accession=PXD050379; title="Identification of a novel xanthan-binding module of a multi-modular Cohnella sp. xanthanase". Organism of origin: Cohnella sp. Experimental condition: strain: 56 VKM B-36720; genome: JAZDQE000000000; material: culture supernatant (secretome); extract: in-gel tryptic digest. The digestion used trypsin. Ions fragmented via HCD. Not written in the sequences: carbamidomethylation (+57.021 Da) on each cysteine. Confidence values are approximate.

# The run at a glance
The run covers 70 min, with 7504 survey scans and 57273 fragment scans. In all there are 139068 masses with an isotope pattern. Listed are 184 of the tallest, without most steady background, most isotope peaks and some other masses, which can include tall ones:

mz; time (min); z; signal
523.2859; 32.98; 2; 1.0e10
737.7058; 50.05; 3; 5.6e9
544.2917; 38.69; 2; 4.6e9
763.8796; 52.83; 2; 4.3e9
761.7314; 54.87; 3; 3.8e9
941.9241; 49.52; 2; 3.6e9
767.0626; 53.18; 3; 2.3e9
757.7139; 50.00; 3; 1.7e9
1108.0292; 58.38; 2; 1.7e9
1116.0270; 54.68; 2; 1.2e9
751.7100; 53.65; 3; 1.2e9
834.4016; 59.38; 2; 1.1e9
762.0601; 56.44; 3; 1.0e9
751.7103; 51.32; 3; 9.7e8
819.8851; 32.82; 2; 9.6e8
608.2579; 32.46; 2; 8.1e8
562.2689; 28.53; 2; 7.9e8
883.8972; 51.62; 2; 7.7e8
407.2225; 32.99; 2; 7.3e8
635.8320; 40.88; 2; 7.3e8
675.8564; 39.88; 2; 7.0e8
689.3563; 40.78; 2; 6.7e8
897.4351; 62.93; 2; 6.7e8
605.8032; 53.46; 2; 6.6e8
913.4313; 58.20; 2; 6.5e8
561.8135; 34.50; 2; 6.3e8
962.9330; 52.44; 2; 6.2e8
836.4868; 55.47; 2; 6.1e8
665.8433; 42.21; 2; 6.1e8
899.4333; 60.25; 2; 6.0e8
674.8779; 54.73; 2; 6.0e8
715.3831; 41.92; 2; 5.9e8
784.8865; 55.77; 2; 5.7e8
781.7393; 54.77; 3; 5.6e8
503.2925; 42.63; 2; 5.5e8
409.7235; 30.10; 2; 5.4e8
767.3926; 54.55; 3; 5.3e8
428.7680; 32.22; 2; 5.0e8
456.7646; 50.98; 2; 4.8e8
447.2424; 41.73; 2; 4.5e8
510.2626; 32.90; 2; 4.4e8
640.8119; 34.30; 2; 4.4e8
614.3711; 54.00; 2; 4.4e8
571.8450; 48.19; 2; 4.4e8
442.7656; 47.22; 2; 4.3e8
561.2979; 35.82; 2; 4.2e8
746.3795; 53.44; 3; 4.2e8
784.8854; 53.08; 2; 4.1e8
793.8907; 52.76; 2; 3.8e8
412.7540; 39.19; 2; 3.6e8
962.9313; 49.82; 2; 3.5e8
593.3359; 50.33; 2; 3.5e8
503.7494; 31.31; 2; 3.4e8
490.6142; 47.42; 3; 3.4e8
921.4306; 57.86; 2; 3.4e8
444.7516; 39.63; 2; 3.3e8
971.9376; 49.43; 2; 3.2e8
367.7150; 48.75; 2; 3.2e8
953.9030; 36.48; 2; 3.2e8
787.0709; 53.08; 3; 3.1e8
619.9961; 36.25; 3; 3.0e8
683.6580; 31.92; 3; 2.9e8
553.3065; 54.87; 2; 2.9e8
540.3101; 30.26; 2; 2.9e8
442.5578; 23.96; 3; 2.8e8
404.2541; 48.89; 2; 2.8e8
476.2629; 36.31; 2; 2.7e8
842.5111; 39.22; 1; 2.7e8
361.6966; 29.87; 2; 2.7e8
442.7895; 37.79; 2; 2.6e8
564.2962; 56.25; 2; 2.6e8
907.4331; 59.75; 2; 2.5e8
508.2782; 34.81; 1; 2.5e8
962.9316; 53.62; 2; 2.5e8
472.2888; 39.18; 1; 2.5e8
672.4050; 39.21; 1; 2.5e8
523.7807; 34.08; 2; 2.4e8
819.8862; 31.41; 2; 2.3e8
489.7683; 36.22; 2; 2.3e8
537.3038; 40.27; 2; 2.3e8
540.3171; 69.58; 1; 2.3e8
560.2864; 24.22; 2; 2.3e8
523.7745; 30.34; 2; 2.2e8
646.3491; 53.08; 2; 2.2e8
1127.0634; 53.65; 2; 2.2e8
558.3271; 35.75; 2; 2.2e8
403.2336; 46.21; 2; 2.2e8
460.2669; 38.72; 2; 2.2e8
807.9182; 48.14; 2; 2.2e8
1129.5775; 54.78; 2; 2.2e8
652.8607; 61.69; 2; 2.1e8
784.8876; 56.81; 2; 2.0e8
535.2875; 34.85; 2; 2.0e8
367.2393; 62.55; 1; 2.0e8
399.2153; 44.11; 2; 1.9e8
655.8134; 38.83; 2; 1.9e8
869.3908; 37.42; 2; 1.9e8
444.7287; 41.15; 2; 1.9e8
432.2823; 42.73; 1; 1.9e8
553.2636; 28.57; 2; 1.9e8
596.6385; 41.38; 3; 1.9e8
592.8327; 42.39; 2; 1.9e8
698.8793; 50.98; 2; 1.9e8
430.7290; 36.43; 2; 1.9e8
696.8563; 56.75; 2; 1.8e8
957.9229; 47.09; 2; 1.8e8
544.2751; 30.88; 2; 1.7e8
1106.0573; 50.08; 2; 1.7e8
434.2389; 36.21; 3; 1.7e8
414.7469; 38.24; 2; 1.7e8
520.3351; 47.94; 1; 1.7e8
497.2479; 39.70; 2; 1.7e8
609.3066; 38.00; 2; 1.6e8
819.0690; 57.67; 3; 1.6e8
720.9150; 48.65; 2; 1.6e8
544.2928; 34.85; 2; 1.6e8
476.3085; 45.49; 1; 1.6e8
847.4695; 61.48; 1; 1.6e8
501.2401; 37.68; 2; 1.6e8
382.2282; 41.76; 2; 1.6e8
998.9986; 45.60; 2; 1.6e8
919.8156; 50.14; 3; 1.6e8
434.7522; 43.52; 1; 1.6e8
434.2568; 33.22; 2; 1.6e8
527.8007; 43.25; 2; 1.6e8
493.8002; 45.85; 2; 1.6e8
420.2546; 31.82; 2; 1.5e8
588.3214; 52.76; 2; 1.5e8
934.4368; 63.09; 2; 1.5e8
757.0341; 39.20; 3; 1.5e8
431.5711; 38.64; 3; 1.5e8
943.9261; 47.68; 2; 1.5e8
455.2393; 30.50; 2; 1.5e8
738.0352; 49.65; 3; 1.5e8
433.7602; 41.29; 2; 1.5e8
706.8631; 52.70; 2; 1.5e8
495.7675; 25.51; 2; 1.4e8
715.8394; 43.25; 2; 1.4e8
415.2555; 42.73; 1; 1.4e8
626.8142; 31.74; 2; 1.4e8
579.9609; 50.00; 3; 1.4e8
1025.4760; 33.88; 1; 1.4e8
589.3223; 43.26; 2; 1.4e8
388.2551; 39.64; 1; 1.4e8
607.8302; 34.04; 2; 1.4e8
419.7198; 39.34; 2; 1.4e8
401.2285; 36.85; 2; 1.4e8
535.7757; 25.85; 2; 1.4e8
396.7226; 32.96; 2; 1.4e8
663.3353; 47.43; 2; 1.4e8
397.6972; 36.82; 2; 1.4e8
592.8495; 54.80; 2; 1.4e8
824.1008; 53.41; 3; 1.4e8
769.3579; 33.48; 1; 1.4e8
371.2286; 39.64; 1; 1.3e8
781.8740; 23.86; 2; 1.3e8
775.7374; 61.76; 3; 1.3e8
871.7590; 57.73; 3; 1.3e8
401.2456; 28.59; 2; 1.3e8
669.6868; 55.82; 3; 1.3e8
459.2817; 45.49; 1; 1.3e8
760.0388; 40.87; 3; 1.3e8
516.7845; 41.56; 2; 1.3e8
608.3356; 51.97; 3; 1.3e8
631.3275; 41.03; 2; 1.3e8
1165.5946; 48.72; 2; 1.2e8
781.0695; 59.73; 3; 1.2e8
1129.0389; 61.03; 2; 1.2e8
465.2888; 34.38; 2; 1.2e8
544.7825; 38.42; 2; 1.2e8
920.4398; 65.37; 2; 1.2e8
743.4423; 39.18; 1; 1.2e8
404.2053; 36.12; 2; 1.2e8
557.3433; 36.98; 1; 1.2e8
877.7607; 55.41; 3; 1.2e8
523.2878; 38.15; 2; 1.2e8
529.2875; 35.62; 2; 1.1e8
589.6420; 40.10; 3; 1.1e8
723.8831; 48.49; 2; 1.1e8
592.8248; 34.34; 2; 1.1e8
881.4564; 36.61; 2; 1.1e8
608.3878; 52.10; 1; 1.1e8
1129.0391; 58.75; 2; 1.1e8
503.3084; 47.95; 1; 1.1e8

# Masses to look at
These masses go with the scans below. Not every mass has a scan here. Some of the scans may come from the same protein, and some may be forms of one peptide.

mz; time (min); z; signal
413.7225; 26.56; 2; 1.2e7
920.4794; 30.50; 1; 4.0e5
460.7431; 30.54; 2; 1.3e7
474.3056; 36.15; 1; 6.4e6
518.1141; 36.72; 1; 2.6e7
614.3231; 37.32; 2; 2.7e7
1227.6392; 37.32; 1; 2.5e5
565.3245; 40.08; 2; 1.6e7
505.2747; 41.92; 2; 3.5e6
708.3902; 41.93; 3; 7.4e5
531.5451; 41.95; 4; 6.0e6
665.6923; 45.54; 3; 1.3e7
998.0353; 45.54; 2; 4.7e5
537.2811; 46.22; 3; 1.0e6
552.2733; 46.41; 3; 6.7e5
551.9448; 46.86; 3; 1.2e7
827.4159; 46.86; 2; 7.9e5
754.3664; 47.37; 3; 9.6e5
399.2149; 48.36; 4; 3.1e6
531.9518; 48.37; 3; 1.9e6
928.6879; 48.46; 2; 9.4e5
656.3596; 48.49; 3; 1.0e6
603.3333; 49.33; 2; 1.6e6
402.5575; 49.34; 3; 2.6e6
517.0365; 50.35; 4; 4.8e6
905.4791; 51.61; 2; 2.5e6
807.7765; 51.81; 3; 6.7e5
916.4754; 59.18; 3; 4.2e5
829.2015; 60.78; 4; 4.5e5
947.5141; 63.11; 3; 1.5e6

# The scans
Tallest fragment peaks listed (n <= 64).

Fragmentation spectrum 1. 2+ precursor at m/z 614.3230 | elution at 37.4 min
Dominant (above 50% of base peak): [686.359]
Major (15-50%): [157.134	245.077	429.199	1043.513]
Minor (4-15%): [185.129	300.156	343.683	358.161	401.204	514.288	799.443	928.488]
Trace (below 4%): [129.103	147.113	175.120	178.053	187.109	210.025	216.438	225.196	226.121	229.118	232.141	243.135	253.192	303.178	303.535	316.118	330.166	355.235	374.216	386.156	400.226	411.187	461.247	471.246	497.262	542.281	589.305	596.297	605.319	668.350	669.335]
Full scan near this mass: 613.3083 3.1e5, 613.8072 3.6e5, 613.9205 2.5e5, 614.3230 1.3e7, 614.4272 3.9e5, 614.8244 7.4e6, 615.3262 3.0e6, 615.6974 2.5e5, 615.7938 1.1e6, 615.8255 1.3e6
Top hit: AIDELPQSAAGR (prob. 0.99)
Source protein: a variant or close relative of Stage IV sporulation protein A (spoIVA, A0ABT6TF68, Cohnella hashimotonis)
Peak annotations: a2 = 157.13; y1 = 175.12; b2 = 185.13; int. PQ = 226.12; int. ID = 229.12; y2 = 232.14; int. EL = 243.14; int. DE = 245.08; b3 = 300.16; y3 = 303.18; y7^2+ = 343.68; int. IDE = 358.16; y4 = 374.22; y8^2+ = 400.23; a4 = 401.20; b4-H2O = 411.19; b4 = 429.20; y5 = 461.25; int. IDEL = 471.25; a5 = 514.29; b5 = 542.28; y6 = 589.31; parent-H2O^2+ = 605.32; y7-H2O = 668.35; y7-NH3 = 669.34; y7 = 686.36; y8 = 799.44; y9 = 928.49; y10 = 1043.51

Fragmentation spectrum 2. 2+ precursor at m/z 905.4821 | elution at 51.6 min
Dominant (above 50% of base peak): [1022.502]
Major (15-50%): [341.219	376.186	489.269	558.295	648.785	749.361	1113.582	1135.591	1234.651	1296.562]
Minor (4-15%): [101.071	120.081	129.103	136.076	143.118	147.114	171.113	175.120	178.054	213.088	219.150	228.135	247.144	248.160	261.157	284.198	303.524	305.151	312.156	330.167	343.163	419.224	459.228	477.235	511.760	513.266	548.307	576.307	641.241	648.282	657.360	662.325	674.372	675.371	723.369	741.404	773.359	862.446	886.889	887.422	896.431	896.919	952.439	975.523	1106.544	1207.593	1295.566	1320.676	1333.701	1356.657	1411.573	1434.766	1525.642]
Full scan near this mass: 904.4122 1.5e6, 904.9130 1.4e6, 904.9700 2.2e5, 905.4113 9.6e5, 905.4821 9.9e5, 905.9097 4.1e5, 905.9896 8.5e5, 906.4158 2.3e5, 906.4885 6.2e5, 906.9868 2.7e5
Top hit: FVETVVLPNIAHEADR (prob. 0.90)
Source protein: Stage IV sporulation protein A (spoIVA, A0ABT6TF68, Cohnella hashimotonis)
Peak annotations: immonium F = 120.08; y1 = 175.12; a2 = 219.15; int. NI = 228.14; b2 = 247.14; int. VET-H2O = 312.16; int. VET = 330.17; b3 = 376.19; b4-H2O = 459.23; b4 = 477.24; y9^2+ = 511.76; a5 = 548.31; b5-H2O = 558.30; b5 = 576.31; b6-H2O = 657.36; int. PNIAHE = 662.33; b6 = 675.37; y9 = 1022.50; y10 = 1135.59; y11 = 1234.65; y12 = 1333.70; y13 = 1434.77

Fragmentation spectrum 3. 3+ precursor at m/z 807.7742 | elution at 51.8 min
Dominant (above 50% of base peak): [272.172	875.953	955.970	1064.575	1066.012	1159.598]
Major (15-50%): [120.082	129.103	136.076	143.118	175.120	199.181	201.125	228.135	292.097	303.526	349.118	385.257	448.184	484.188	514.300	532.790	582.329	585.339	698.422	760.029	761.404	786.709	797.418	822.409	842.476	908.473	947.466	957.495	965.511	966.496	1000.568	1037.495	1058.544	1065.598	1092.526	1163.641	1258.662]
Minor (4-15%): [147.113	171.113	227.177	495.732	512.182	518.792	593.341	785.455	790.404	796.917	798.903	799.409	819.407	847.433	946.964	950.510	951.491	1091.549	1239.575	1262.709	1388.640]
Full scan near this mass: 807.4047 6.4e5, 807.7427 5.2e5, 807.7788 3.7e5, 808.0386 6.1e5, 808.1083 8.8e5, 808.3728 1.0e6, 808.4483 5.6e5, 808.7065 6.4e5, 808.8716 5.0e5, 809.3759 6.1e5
Top hit: VIQEHSTLGVVVTTDGSIAEIPR (prob. 0.99)
Source protein: a variant or close relative of Stage IV sporulation protein A (spoIVA, A0ABT6TF68, Cohnella hashimotonis)
Peak annotations: y1 = 175.12; y2 = 272.17; y3 = 385.26; y4 = 514.30; b10^2+ = 532.79; b11^2+ = 582.33; y5 = 585.34; y6 = 698.42; y7 = 785.46; y8 = 842.48; b8 = 908.47; y9 = 957.50; b9 = 965.51; y10 = 1058.54; b10 = 1064.58; y11 = 1159.60; b11 = 1163.64; y12 = 1258.66; b12 = 1262.71

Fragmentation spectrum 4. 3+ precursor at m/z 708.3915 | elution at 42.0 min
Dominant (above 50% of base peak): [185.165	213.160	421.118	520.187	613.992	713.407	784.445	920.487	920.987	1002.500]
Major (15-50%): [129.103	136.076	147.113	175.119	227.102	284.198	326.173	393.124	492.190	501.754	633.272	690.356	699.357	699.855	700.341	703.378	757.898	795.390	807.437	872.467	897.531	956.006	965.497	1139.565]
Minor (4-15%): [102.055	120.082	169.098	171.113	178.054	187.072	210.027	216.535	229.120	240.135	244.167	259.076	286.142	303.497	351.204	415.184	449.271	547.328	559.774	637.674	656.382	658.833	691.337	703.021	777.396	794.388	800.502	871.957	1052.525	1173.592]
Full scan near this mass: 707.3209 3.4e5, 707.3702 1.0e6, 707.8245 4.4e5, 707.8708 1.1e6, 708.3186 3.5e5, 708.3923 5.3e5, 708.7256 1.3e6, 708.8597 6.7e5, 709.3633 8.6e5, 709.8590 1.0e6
Top hit: VLAPEVVGEEHYAVAQGVKK (prob. 0.90)
Source protein: ATP synthase subunit beta (atpD, A0ABT6TWT1, Cohnella hashimotonis)
Peak annotations: immonium E = 102.06; y1-H2O = 129.10; immonium Y = 136.08; y1 = 147.11; a2 = 185.17; b2 = 213.16; b3 = 284.20; int. VGE = 286.14; int. PEV = 326.17; int. VGEE = 415.18; y17^3+ = 613.99; y18^3+ = 637.67; y13-H2O^2+ = 699.36; y13-NH3^2+ = 699.86; y14^2+ = 757.90; y8 = 800.50; y15^2+ = 807.44; y16^2+ = 871.96; y17^2+ = 920.49; y17^2+ isotope = 920.99; y18^2+ = 956.01

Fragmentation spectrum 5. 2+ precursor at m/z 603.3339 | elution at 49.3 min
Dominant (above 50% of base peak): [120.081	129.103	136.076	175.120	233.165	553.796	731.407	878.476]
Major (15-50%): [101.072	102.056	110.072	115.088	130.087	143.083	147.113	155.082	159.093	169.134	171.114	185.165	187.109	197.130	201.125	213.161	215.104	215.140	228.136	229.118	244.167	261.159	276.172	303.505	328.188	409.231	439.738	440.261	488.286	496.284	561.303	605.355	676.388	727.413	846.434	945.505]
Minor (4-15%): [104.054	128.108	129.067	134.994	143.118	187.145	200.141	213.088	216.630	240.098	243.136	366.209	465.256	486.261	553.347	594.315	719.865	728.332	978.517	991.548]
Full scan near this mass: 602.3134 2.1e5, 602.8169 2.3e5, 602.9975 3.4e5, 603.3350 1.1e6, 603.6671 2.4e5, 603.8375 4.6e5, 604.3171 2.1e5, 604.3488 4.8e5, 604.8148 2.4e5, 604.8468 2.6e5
Top hit: VDIFKDIAER (prob. 0.99)
Source protein: Stage IV sporulation protein A (spoIVA, A0ABT6TF68, Cohnella hashimotonis)
Peak annotations: immonium E = 102.06; immonium F = 120.08; y1 = 175.12; a2 = 187.11; b2 = 215.10; b3 = 328.19; y6^2+ = 366.21; y7^2+ = 439.74; y4 = 488.29; y8^2+ = 496.28; y9^2+ = 553.80; y6 = 731.41; y7 = 878.48

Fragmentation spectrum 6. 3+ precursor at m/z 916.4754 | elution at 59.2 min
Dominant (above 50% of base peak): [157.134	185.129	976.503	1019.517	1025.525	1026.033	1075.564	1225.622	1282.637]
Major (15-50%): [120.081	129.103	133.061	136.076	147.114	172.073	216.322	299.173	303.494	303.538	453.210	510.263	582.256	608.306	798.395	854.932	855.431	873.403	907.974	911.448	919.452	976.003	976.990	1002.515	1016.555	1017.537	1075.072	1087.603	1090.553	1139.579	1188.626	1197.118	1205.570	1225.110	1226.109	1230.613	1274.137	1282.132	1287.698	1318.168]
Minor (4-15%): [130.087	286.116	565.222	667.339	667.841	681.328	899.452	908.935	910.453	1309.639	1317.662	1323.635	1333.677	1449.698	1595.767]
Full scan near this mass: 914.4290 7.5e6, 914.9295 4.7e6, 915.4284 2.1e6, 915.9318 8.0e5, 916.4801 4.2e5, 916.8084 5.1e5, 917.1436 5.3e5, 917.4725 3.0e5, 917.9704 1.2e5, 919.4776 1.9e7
Top hit: LANGNEVVIELFDKDAPNTVANFEK (prob. 0.99)
Source protein: Peptidyl-prolyl cis-trans isomerase (KB449_10660, A0ABT6TF17, Cohnella hashimotonis)
Peak annotations: immonium F = 120.08; y1-H2O = 129.10; y1-NH3 = 130.09; y1 = 147.11; a2 = 157.13; int. NG = 172.07; b2 = 185.13; int. NGN = 286.12; b3 = 299.17; b5-NH3 = 453.21; y9^2+ = 510.26; b6-NH3 = 582.26; y5 = 608.31; y12^2+ = 667.34; y12^2+ isotope = 667.84; b7-NH3 = 681.33; y14^2+ = 798.40; y15^2+ = 854.93; y15^2+ isotope = 855.43; parent-H2O^3+ = 910.45; y16^2+ = 919.45; y17^2+ = 976.00; y17^2+ isotope = 976.50; y9 = 1019.52; y18^2+ = 1025.53; y18^2+ isotope = 1026.03; y19^2+ = 1075.07; y19^2+ isotope = 1075.56; y10 = 1090.55; y20^2+ = 1139.58; y11 = 1205.57; y22^2+ = 1225.11; y22^2+ isotope = 1225.62; y23^2+ = 1282.13; y23^2+ isotope = 1282.64; y24^2+ = 1317.66; y24^2+ isotope = 1318.17; y12 = 1333.68; y14 = 1595.77

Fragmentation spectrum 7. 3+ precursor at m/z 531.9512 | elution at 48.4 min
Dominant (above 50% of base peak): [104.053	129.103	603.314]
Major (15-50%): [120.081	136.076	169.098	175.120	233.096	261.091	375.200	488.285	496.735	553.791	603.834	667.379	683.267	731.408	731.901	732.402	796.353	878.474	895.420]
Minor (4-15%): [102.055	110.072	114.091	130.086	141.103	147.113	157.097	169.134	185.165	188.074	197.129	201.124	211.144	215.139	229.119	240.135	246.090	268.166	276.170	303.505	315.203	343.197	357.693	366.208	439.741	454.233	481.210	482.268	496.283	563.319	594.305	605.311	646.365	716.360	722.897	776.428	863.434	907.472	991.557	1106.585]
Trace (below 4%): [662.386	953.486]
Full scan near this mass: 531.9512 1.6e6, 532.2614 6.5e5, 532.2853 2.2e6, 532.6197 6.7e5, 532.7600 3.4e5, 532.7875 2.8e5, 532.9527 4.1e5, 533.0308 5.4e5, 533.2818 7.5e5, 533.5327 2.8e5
Relative to scan 5, this peptide measures about 388.18 Da heavier. Recurring here: scan 5's y1, y4, y6, y6^2+, y7, y7^2+ and y8^2+. Moved by the same mass: scan 5's b3 to 716.36 (b6 here).
Top hit: MEKVDIFKDIAER (prob. 0.99)
Source protein: Stage IV sporulation protein A (spoIVA, A0ABT6TF68, Cohnella hashimotonis)
Peak annotations: immonium E = 102.06; immonium M = 104.05; immonium F = 120.08; y1 = 175.12; int. DI-CO = 201.12; int. DI = 229.12; a2 = 233.10; b2 = 261.09; int. FK = 276.17; int. KVD = 343.20; y6-NH3^2+ = 357.69; y6^2+ = 366.21; y3 = 375.20; y7^2+ = 439.74; y4 = 488.29; y8^2+ = 496.28; b9^2+ = 553.79; y5 = 603.31; y11^2+ = 667.38; b6 = 716.36; y12-H2O^2+ = 722.90; y6 = 731.41; y12^2+ = 731.90; y12^2+ isotope = 732.40; b7 = 863.43; y7 = 878.47; y8 = 991.56; y9 = 1106.59

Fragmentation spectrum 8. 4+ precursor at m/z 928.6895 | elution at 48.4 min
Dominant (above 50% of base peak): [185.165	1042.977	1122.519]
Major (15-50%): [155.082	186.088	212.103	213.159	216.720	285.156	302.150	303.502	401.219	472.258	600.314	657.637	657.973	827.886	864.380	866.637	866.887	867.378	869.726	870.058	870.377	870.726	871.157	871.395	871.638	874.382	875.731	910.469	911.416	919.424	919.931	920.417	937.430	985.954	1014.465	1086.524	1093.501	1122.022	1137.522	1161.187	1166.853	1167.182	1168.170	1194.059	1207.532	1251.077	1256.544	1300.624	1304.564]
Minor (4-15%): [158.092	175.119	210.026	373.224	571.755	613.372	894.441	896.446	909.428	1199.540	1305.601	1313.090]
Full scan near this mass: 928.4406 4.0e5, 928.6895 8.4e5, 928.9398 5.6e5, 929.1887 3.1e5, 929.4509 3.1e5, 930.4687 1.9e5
Top hit: VIPGFVAQGGCPNGNGTGGPGYEIDCEINPNKHER with an M+1 precursor (prob. 0.85)
Source protein: Peptidyl-prolyl cis-trans isomerase (KB449_10660, A0ABT6TF17, Cohnella hashimotonis)
Peak annotations: y1-NH3 = 158.09; y1 = 175.12; a2 = 185.17; int. GGP = 212.10; b2 = 213.16; y4^2+ = 285.16; int. PGF = 302.15; int. PGFV = 401.22; int. PGFVA = 472.26; int. PGFVAQ = 600.31; b6 = 613.37; y16^3+ = 657.64; y16^3+ isotope = 657.97; y24^3+ = 875.73; y7 = 894.44; y15^2+ = 937.43; y16^2+ = 985.95; y17^2+ = 1014.47; y18^2+ = 1042.98; b11 = 1086.52; y19^2+ = 1093.50; y20^2+ = 1122.02; y20^2+ isotope = 1122.52; y33^3+ = 1166.85; y33^3+ isotope = 1167.18; y22^2+ = 1207.53; y24-NH3^2+ = 1304.56; y24^2+ = 1313.09

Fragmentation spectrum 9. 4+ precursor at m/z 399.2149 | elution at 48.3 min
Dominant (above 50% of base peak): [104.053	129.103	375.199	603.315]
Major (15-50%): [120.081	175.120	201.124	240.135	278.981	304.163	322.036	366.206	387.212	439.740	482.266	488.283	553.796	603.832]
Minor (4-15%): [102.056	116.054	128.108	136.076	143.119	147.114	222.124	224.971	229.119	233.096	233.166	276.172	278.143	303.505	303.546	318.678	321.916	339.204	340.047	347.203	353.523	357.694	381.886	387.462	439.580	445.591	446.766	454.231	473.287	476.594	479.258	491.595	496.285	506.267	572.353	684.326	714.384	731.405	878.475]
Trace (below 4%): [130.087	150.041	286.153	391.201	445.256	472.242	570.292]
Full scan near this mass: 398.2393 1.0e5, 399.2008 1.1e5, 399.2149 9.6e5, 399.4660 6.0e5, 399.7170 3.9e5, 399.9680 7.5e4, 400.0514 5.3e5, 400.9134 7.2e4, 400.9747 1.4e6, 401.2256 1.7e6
The same neutral mass as scan 7, in a different charge state and at about the same time. Recurring here: that scan's y3, y4, y5, y6, y6^2+, y7, y7^2+ and y8^2+.
Top hit: MEKVDIFKDIAER (prob. 0.99)
Source protein: Stage IV sporulation protein A (spoIVA, A0ABT6TF68, Cohnella hashimotonis)
Peak annotations: immonium E = 102.06; immonium M = 104.05; immonium F = 120.08; y1 = 175.12; int. DI-CO = 201.12; int. DI = 229.12; a2 = 233.10; int. FK = 276.17; y2-H2O = 286.15; y2 = 304.16; y6-NH3^2+ = 357.69; y6^2+ = 366.21; y3 = 375.20; int. FKD = 391.20; y7^2+ = 439.74; y11^3+ = 445.26; y11^3+ isotope = 445.59; int. EKVD = 472.24; y4 = 488.28; y8^2+ = 496.29; y9^2+ = 553.80; y5 = 603.32; y6-NH3 = 714.38; y6 = 731.41; y7 = 878.48

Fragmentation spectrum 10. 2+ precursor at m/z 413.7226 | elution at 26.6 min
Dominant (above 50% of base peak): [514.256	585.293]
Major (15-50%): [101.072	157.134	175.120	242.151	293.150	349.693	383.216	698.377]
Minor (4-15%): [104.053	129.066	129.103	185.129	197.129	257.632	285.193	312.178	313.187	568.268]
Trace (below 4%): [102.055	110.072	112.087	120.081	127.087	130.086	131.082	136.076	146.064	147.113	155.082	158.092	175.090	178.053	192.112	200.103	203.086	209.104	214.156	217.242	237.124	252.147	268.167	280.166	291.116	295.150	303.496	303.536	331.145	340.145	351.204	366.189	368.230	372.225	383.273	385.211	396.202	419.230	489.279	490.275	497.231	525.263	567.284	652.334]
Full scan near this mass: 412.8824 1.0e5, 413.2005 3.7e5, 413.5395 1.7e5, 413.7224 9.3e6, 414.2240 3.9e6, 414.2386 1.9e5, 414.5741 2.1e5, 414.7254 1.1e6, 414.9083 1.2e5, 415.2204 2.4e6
Top hit: GALAMAHR (prob. 0.99)
Source protein: Peptidyl-prolyl cis-trans isomerase (KB449_10660, A0ABT6TF17, Cohnella hashimotonis)
Peak annotations: a2 = 101.07; immonium M = 104.05; immonium H = 110.07; immonium R-NH3 = 112.09; b2 = 129.07; int. AL-CO = 157.13; y1-NH3 = 158.09; int. AM-CO = 175.09; y1 = 175.12; int. AL = 185.13; int. AM = 203.09; int. AH = 209.10; a3 = 214.16; b3 = 242.15; y4^2+ = 257.63; a4 = 285.19; y5^2+ = 293.15; y2-NH3 = 295.15; y2 = 312.18; b4 = 313.19; int. MAH = 340.15; y6^2+ = 349.69; y3-NH3 = 366.19; y3 = 383.22; y7^2+ = 385.21; y4-NH3 = 497.23; y4 = 514.26; y5-NH3 = 568.27; y5 = 585.29; y6 = 698.38

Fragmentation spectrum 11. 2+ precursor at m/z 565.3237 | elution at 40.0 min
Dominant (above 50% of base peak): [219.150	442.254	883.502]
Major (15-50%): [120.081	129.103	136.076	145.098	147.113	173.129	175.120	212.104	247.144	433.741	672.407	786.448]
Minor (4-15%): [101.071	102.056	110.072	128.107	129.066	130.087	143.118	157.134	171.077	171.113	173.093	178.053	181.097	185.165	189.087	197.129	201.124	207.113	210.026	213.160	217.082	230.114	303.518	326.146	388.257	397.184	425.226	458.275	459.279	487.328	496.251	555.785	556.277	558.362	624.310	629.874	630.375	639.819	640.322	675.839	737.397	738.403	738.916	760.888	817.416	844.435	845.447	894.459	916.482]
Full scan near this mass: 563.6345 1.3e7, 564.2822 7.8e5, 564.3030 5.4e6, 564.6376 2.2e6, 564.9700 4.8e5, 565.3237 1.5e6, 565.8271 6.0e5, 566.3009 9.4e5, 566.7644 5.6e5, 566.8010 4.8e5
Top hit: FVPNNAVQLK (prob. 0.50) / FVPNNAVQIK (prob. 0.50)
Leucine and isoleucine cannot be told apart here.
Source protein: Stage IV sporulation protein A (spoIVA, A0ABT6TF68, Cohnella hashimotonis)
Peak annotations (top candidate): immonium Q = 101.07; immonium F = 120.08; y1-H2O = 129.10; y1-NH3 = 130.09; int. AV-CO = 143.12; y1 = 147.11; int. AV = 171.11; int. VP = 197.13; int. PN = 212.10; a2 = 219.15; b2 = 247.14; int. PNN = 326.15; y3 = 388.26; int. PNNA = 397.18; y8-NH3^2+ = 433.74; y8^2+ = 442.25; y4 = 487.33; int. PNNAV = 496.25; y5 = 558.36; int. PNNAVQ = 624.31; y6 = 672.41; y7 = 786.45; y8 = 883.50

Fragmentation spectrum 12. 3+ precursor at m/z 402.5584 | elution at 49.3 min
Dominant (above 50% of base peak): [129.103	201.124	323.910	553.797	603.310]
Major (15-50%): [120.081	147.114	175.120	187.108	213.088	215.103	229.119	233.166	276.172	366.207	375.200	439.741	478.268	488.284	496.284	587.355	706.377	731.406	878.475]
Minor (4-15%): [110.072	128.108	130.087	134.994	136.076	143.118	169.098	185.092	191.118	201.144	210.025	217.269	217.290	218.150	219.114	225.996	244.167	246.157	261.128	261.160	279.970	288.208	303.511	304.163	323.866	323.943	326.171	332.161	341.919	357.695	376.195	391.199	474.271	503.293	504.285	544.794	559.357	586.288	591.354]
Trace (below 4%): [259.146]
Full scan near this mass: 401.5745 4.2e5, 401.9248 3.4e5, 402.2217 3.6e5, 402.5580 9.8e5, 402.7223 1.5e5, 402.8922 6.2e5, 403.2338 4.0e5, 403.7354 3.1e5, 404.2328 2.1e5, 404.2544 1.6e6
The same neutral mass as scan 5, at another charge and at about the same time. Recurring here: that scan's y1, y4, y6, y6^2+, y7, y7^2+, y8^2+ and y9^2+.
Top hit: VDIFKDIAER (prob. 0.99)
Source protein: Stage IV sporulation protein A (spoIVA, A0ABT6TF68, Cohnella hashimotonis)
Peak annotations: immonium F = 120.08; y1 = 175.12; a2 = 187.11; int. DI-CO = 201.12; b2 = 215.10; int. DI = 229.12; int. IF-CO = 233.17; int. IF = 261.16; int. FK = 276.17; y2 = 304.16; y6-NH3^2+ = 357.70; y6^2+ = 366.21; y3 = 375.20; int. FKD = 391.20; y7^2+ = 439.74; y4 = 488.28; y8^2+ = 496.28; int. DIFK = 504.29; y9-H2O^2+ = 544.79; y9^2+ = 553.80; y5-NH3 = 586.29; y5 = 603.31; y6 = 731.41; y7 = 878.48

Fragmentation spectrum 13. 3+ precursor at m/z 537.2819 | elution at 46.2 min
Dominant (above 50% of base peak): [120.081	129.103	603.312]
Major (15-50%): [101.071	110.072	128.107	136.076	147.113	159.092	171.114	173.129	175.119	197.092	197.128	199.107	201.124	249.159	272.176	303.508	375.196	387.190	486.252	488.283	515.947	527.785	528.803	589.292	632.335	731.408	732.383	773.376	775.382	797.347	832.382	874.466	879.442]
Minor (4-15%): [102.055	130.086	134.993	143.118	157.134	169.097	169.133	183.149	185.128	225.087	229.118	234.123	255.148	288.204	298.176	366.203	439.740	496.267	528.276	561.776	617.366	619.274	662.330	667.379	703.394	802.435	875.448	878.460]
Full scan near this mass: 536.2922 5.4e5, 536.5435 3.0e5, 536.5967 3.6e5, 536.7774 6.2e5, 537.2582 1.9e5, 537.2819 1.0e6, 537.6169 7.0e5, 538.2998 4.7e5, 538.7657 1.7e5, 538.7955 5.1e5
Compared with scan 7, this peptide measures about 15.99 Da heavier. Recurring here: scan 7's y3, y4, y5, y6, y6^2+, y7, y7^2+ and y11^2+. Moved by the same mass, divided by the ion's charge: scan 7's b7 to 879.44, b9^2+ to 561.78.
Top hit: M[+15.9949]EKVDIFKDIAER (prob. 0.99)
Source protein: Stage IV sporulation protein A (spoIVA, A0ABT6TF68, Cohnella hashimotonis)
Peak annotations: immonium E = 102.06; immonium F = 120.08; y1 = 175.12; y6^2+ = 366.20; y3 = 375.20; y7^2+ = 439.74; y4 = 488.28; parent-CH4SO^3+ = 515.95; b9^2+ = 561.78; y5 = 603.31; b5 = 619.27; y11^2+ = 667.38; y6 = 731.41; y7 = 878.46; b7 = 879.44

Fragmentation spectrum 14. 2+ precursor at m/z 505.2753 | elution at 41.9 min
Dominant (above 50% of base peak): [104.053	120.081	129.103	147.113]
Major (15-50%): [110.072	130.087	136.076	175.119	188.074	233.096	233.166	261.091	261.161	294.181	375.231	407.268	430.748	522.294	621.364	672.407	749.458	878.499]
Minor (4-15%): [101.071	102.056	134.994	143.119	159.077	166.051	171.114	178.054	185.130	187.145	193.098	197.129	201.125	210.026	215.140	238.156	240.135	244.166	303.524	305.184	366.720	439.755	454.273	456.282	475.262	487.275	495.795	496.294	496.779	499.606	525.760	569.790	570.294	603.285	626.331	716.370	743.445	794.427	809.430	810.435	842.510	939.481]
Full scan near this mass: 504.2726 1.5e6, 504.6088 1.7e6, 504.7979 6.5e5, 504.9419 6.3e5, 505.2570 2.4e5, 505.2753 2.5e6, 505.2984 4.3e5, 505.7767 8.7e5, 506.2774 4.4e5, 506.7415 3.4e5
Compared with scan 7, this peptide measures about 584.30 Da lighter. Shared peaks include that scan's b2 and b6. Shifted by that mass, divided by the ion's charge: that scan's y6 to 147.11 (y1 here), y7 to 294.18 (y2 here), y8 to 407.27 (y3 here), y9 to 522.29 (y4 here), y11^2+ to 375.23 (y6^2+ here).
Top hit: MEKVDIFK (prob. 0.99)
Source protein: Stage IV sporulation protein A (spoIVA, A0ABT6TF68, Cohnella hashimotonis)
Peak annotations: immonium E = 102.06; immonium M = 104.05; immonium F = 120.08; y1-H2O = 129.10; y1-NH3 = 130.09; y1 = 147.11; a2 = 233.10; int. IF-CO = 233.17; b2 = 261.09; int. IF = 261.16; y2 = 294.18; y6-NH3^2+ = 366.72; y6^2+ = 375.23; y3 = 407.27; y7-H2O^2+ = 430.75; y7^2+ = 439.76; int. KVDI = 456.28; y4 = 522.29; b5 = 603.29; y5 = 621.36; b6 = 716.37; y6 = 749.46; y7 = 878.50

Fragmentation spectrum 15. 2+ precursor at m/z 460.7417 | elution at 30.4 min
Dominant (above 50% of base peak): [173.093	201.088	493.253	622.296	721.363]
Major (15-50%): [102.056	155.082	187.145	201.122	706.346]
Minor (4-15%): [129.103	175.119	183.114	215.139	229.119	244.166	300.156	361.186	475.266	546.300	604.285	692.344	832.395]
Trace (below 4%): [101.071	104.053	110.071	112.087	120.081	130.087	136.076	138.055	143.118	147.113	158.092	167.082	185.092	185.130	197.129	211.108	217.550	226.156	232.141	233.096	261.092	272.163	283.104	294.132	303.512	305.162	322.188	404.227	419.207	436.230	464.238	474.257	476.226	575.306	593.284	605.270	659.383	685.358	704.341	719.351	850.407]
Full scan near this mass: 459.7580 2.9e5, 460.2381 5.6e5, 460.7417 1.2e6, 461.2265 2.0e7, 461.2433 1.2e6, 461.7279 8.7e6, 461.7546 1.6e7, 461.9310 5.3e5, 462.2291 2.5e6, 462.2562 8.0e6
Top hit: TIMTTEPK (prob. 0.85)
Source protein: Stage IV sporulation protein A (spoIVA, A0ABT6TF68, Cohnella hashimotonis)
Peak annotations: immonium E = 102.06; immonium M = 104.05; y1-H2O = 129.10; y1-NH3 = 130.09; y1 = 147.11; a2 = 187.15; b2-H2O = 197.13; b2 = 215.14; y2-H2O = 226.16; y4-NH3^2+ = 229.12; y2 = 244.17; y4 = 474.26; y5 = 575.31; y6 = 706.35

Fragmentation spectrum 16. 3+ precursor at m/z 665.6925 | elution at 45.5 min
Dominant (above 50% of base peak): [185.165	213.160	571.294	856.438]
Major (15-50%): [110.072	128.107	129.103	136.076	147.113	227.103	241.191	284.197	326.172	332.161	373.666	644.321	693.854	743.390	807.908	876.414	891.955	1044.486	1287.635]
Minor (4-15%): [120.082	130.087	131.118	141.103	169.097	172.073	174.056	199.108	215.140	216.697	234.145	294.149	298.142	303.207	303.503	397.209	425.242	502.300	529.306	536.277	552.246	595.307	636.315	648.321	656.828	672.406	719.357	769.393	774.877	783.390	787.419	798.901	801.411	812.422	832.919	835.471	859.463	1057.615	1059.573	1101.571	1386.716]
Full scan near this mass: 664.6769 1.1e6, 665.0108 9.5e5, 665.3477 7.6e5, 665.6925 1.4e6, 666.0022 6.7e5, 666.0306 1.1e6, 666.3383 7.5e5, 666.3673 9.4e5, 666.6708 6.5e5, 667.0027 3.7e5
Against scan 4, this peptide measures about 128.10 Da lighter. Shared peaks include that scan's b2, b3 and y1. Moved by the same mass, divided by the ion's charge: scan 4's y8 to 672.41 (y7 here), y14^2+ to 693.85 (y13^2+ here), y15^2+ to 743.39 (y14^2+ here), y16^2+ to 807.91 (y15^2+ here), y17^2+ to 856.44 (y16^2+ here).
Top hit: VLAPEVVGEEHYAVAQGVK (prob. 0.99)
Source protein: ATP synthase subunit beta (atpD, A0ABT6TWT1, Cohnella hashimotonis)
Peak annotations: immonium H = 110.07; y1-H2O = 129.10; y1-NH3 = 130.09; immonium Y = 136.08; int. AP-CO = 141.10; y1 = 147.11; int. AP = 169.10; a2 = 185.17; int. PE-CO = 199.11; b2 = 213.16; int. PE = 227.10; b3 = 284.20; int. APE = 298.14; y3 = 303.21; int. PEV = 326.17; int. APEV = 397.21; int. PEVV = 425.24; y5 = 502.30; y16^3+ = 571.29; y12^2+ = 644.32; y7 = 672.41; y13^2+ = 693.85; y14^2+ = 743.39; y15-H2O^2+ = 798.90; y15^2+ = 807.91; y8 = 835.47; y16^2+ = 856.44; y17^2+ = 891.96; y10 = 1101.57; y12 = 1287.64; y13 = 1386.72

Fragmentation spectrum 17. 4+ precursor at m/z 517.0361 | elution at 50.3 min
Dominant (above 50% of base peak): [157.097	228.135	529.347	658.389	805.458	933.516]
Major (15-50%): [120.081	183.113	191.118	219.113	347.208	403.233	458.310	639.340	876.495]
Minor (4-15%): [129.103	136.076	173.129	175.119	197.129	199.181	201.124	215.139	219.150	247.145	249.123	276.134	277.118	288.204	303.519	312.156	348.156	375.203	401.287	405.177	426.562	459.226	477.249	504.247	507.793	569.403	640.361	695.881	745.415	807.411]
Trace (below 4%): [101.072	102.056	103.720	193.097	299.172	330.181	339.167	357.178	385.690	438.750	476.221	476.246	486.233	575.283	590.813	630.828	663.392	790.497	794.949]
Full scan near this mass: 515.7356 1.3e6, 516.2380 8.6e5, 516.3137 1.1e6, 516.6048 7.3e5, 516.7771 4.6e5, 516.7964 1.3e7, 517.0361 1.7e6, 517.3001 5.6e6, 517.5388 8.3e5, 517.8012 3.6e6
Against scan 2, the neutral mass is about 255.17 Da heavier. The peaks in common include that scan's b2 and y1. Shifted by that mass, divided by the ion's charge: scan 2's y9^2+ to 639.34 (y11^2+ here).
Top hit: FVETVVLPNIAHEADRVR (prob. 0.90)
Source protein: Stage IV sporulation protein A (spoIVA, A0ABT6TF68, Cohnella hashimotonis)
Peak annotations: immonium E = 102.06; immonium F = 120.08; y1 = 175.12; a2 = 219.15; b2 = 247.15; y11^3+ = 426.56; b4-H2O = 459.23; y8^2+ = 477.25; y10^2+ = 590.81; y11-NH3^2+ = 630.83; y11^2+ = 639.34; y12^2+ = 695.88; y13^2+ = 745.42; y14^2+ = 794.95

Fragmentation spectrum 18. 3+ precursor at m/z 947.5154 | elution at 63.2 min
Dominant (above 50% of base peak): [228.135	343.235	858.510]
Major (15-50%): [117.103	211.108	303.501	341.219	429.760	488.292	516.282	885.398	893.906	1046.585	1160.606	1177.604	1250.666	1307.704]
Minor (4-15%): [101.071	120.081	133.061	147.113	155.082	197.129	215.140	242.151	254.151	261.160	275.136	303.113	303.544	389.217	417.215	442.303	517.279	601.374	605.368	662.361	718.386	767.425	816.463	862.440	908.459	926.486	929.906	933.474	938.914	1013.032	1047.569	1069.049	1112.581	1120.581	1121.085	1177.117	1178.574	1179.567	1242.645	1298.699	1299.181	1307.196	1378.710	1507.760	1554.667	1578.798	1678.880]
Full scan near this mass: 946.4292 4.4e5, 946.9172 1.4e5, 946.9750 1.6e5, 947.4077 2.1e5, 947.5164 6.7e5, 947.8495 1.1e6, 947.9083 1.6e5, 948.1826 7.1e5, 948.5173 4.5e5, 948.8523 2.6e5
Top hit: VQLFLSQPLHVAEAFNGMPGVYVPVK (prob. 0.99)
Source protein: ATP synthase subunit beta (atpD, A0ABT6TWT1, Cohnella hashimotonis)
Peak annotations: immonium Q = 101.07; immonium F = 120.08; y1 = 147.11; int. PG = 155.08; int. VP = 197.13; b2-NH3 = 211.11; b2 = 228.14; int. QL = 242.15; int. PGV = 254.15; int. LF = 261.16; int. NGM = 303.11; b3 = 341.22; y3 = 343.24; int. QLF = 389.22; int. PGVY = 417.22; y8^2+ = 429.76; y4 = 442.30; b4 = 488.29; int. PGVYV = 516.28; b5 = 601.37; y5 = 605.37; b14^2+ = 767.43; b7 = 816.46; y8 = 858.51; b17^2+ = 926.49; y19^2+ = 1013.03; y10 = 1046.59; b20^2+ = 1069.05; y21^2+ = 1120.58; y21^2+ isotope = 1121.09; y11 = 1160.61; y22^2+ = 1177.12; y23^2+ = 1250.67; y24-NH3^2+ = 1298.70; y24^2+ = 1307.20; y12 = 1307.70; y13 = 1378.71; y14 = 1507.76; y15 = 1578.80

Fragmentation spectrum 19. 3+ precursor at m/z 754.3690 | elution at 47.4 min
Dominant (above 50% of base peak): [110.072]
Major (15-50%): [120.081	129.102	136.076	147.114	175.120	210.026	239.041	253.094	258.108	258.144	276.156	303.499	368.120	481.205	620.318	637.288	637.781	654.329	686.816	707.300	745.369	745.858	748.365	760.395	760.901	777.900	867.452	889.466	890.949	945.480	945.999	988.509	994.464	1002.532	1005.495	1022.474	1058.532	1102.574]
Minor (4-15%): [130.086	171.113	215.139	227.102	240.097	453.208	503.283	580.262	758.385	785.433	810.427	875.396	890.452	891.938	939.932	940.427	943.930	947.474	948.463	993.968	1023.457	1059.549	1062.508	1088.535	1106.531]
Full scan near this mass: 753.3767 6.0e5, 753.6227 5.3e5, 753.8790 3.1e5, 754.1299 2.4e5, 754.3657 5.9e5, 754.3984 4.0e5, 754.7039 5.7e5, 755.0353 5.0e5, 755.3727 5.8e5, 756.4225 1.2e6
Top hit: HDDLPEPAFHNVGSIEGAVEK (prob. 0.99)
Source protein: ATP synthase subunit beta (atpD, A0ABT6TWT1, Cohnella hashimotonis)
Peak annotations: immonium H = 110.07; immonium F = 120.08; y1-H2O = 129.10; y1-NH3 = 130.09; y1 = 147.11; int. AV = 171.11; int. PE = 227.10; int. EGA-H2O = 240.10; b2 = 253.09; int. EGA = 258.11; y2-H2O = 258.14; y2 = 276.16; b3 = 368.12; a4 = 453.21; b4 = 481.21; y5 = 503.28; b10^2+ = 580.26; y12^2+ = 620.32; b11^2+ = 637.29; b12^2+ = 686.82; b6 = 707.30; parent-H2O^3+ = 748.37; y15^2+ = 777.90; b8 = 875.40; y9 = 889.47; y17^2+ = 890.95; b18^2+ = 943.93; a9 = 994.46; b9 = 1022.47; y20^2+ = 1062.51; y11 = 1102.57

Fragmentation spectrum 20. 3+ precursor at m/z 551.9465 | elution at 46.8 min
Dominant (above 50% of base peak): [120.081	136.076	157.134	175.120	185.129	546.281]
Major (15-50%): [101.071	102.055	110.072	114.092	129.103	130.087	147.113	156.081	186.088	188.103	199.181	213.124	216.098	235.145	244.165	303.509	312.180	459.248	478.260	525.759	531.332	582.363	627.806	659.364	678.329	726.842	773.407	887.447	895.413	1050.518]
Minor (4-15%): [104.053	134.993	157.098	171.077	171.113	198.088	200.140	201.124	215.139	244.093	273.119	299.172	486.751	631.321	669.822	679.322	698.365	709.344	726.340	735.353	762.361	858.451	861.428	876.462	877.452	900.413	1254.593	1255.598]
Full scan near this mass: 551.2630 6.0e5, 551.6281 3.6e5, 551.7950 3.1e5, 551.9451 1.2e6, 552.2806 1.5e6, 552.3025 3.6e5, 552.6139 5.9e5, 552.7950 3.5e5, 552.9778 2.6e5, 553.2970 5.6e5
Top hit: LANTGFYNNLSFHR (prob. 0.99)
Source protein: Peptidyl-prolyl cis-trans isomerase (KB449_10660, A0ABT6TF17, Cohnella hashimotonis)
Peak annotations: immonium H = 110.07; immonium F = 120.08; immonium Y = 136.08; a2 = 157.13; y1 = 175.12; b2 = 185.13; int. AN = 186.09; int. NT-CO = 188.10; int. NT-H2O = 198.09; int. LS = 201.12; int. NT = 216.10; int. NTG = 273.12; b3 = 299.17; y2 = 312.18; y3 = 459.25; y8^2+ = 525.76; y4 = 546.28; y10^2+ = 627.81; y5 = 659.36; y11-NH3^2+ = 669.82; y11^2+ = 678.33; y12-H2O^2+ = 726.34; y12-NH3^2+ = 726.84; y12^2+ = 735.35; y13-NH3^2+ = 762.36; y6 = 773.41; y7 = 887.45; y8 = 1050.52; y10 = 1254.59; y10 isotope = 1255.60

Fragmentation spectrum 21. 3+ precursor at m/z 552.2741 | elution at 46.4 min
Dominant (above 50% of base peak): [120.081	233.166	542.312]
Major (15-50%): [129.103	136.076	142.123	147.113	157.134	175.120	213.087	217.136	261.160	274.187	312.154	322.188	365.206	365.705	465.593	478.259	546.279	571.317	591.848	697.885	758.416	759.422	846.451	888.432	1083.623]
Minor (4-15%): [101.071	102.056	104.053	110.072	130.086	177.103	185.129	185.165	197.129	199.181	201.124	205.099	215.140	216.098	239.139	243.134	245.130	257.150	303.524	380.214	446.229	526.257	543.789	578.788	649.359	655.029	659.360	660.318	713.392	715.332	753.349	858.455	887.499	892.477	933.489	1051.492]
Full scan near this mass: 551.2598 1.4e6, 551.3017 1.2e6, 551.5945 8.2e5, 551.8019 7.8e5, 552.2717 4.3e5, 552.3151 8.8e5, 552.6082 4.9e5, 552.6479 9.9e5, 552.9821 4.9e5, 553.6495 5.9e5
Top hit: LANTGFYNN[+0.9840]LSFHR (prob. 0.35) / LANTGFYN[+0.9840]NLSFHR (prob. 0.30)
The doubt is over which residue is modified.
Source protein: Peptidyl-prolyl cis-trans isomerase (KB449_10660, A0ABT6TF17, Cohnella hashimotonis), if the peptide is right
Peak annotations (top candidate): immonium H = 110.07; immonium F = 120.08; immonium Y = 136.08; a2 = 157.13; y1 = 175.12; b2 = 185.13; y8^2+ = 526.26; y4 = 546.28; y5 = 659.36; y7 = 888.43; y8 = 1051.49

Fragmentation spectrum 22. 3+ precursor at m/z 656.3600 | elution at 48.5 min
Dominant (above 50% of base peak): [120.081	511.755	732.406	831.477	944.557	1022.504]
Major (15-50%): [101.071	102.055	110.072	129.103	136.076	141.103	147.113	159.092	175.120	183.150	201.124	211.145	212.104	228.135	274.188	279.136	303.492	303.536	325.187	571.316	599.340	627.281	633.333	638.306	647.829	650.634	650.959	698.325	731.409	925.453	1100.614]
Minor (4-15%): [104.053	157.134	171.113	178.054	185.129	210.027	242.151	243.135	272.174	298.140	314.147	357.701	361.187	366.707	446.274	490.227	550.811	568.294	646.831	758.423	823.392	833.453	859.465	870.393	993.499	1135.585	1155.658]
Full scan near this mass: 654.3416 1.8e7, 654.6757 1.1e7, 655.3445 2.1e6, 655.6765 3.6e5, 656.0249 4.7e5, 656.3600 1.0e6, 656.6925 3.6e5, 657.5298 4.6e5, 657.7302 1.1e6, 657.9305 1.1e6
Top hit: RFVETVVLPNIAHEADR with an M+1 precursor (prob. 0.99)
Source protein: Stage IV sporulation protein A (spoIVA, A0ABT6TF68, Cohnella hashimotonis)
Peak annotations: immonium E = 102.06; immonium H = 110.07; immonium F = 120.08; int. IA-CO = 157.13; y1 = 175.12; int. LP-CO = 183.15; int. IA = 185.13; int. TV = 201.12; int. LP = 211.15; int. PN = 212.10; int. NI = 228.14; y5^2+ = 314.15; int. LPN = 325.19; b6-H2O^2+ = 357.70; y3 = 361.19; b6^2+ = 366.71; y4 = 490.23; y9^2+ = 511.76; y10^2+ = 568.29; y5 = 627.28; b5 = 633.33; y6 = 698.33; b6 = 732.41; b7 = 831.48; y8 = 925.45; b8 = 944.56; y9 = 1022.50; y10 = 1135.59; b10 = 1155.66

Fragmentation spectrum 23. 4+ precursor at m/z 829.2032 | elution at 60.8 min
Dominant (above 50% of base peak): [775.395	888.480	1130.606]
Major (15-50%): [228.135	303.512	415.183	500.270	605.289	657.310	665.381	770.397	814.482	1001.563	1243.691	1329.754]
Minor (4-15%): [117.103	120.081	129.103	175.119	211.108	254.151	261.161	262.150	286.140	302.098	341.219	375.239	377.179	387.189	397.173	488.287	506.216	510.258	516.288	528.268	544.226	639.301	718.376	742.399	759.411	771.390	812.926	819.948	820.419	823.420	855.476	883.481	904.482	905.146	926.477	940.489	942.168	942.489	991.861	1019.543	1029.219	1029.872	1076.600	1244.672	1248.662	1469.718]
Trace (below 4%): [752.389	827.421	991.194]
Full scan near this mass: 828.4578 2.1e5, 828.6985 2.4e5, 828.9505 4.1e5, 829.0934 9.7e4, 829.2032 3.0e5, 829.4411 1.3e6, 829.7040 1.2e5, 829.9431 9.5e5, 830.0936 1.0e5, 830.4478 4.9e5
Top hit: VQLFLSQPLHVAEAFNGMPGVYVPVKDTVR with an M+2 precursor (prob. 0.85)
Source protein: ATP synthase subunit beta (atpD, A0ABT6TWT1, Cohnella hashimotonis)
Peak annotations: immonium F = 120.08; y1 = 175.12; b2-NH3 = 211.11; b2 = 228.14; int. PGV = 254.15; b3 = 341.22; y3 = 375.24; b4 = 488.29; y12^2+ = 665.38; y14^2+ = 759.41; y7 = 814.48; y25^3+ = 904.48; b17^2+ = 926.48; y26^3+ = 942.17; y27^3+ = 991.19; y9 = 1076.60; y23^2+ = 1248.66; y12 = 1329.75

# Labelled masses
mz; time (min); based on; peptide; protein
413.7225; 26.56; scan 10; GALAMAHR; Peptidyl-prolyl cis-trans isomerase (A0ABT6TF17)
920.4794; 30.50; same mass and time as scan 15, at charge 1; TIMTTEPK; spoIVA
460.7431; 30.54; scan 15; TIMTTEPK; spoIVA
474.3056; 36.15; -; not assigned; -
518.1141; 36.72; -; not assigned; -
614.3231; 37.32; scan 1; AIDELPQSAAGR; a variant or close relative of spoIVA
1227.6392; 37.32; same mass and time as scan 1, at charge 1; AIDELPQSAAGR; a variant or close relative of spoIVA
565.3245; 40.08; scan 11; FVPNNAVQLK (I or L uncertain); spoIVA
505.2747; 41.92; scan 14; MEKVDIFK; spoIVA
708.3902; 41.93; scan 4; VLAPEVVGEEHYAVAQGVKK; atpD
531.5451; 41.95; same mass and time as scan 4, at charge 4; VLAPEVVGEEHYAVAQGVKK; atpD
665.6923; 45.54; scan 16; VLAPEVVGEEHYAVAQGVK; atpD
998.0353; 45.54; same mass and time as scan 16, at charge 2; VLAPEVVGEEHYAVAQGVK; atpD
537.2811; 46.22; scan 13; M[+15.9949]EKVDIFKDIAER; spoIVA
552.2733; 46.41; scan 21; LANTGFYNN[+0.9840]LSFHR (only a guess); Peptidyl-prolyl cis-trans isomerase (A0ABT6TF17), if the peptide is right
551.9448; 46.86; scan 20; LANTGFYNNLSFHR; Peptidyl-prolyl cis-trans isomerase (A0ABT6TF17)
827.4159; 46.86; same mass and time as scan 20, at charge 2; LANTGFYNNLSFHR; Peptidyl-prolyl cis-trans isomerase (A0ABT6TF17)
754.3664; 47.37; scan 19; HDDLPEPAFHNVGSIEGAVEK; atpD
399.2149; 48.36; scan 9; MEKVDIFKDIAER; spoIVA
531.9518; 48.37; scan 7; MEKVDIFKDIAER; spoIVA
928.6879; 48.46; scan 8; VIPGFVAQGGCPNGNGTGGPGYEIDCEINPNKHER with an M+1 precursor; Peptidyl-prolyl cis-trans isomerase (A0ABT6TF17)
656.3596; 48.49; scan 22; RFVETVVLPNIAHEADR with an M+1 precursor; spoIVA
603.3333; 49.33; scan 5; VDIFKDIAER; spoIVA
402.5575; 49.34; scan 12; VDIFKDIAER; spoIVA
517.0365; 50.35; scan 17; FVETVVLPNIAHEADRVR; spoIVA
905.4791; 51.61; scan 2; FVETVVLPNIAHEADR; spoIVA
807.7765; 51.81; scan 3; VIQEHSTLGVVVTTDGSIAEIPR; a variant or close relative of spoIVA
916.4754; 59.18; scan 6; LANGNEVVIELFDKDAPNTVANFEK; Peptidyl-prolyl cis-trans isomerase (A0ABT6TF17)
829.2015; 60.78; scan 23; VQLFLSQPLHVAEAFNGMPGVYVPVKDTVR with an M+2 precursor; atpD
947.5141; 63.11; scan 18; VQLFLSQPLHVAEAFNGMPGVYVPVK; atpD

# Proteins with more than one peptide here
- Scans 1, 2, 3, 5, 7, 9, 11, 12, 13, 14, 15, 17 and 22: 10 peptides of Stage IV sporulation protein A (spoIVA, A0ABT6TF68, Cohnella hashimotonis) or of its close relatives.
- Scans 4, 16, 18, 19 and 23: 5 peptides of ATP synthase subunit beta (atpD, A0ABT6TWT1, Cohnella hashimotonis). These scans cover residues 348-367, 401-430 and 440-460 of its 468 residues.
- Scans 6, 8, 10 and 20: 4 peptides of Peptidyl-prolyl cis-trans isomerase (KB449_10660, A0ABT6TF17, Cohnella hashimotonis). These scans cover residues 9-90 of its 142 residues. Scan 21 may belong here too.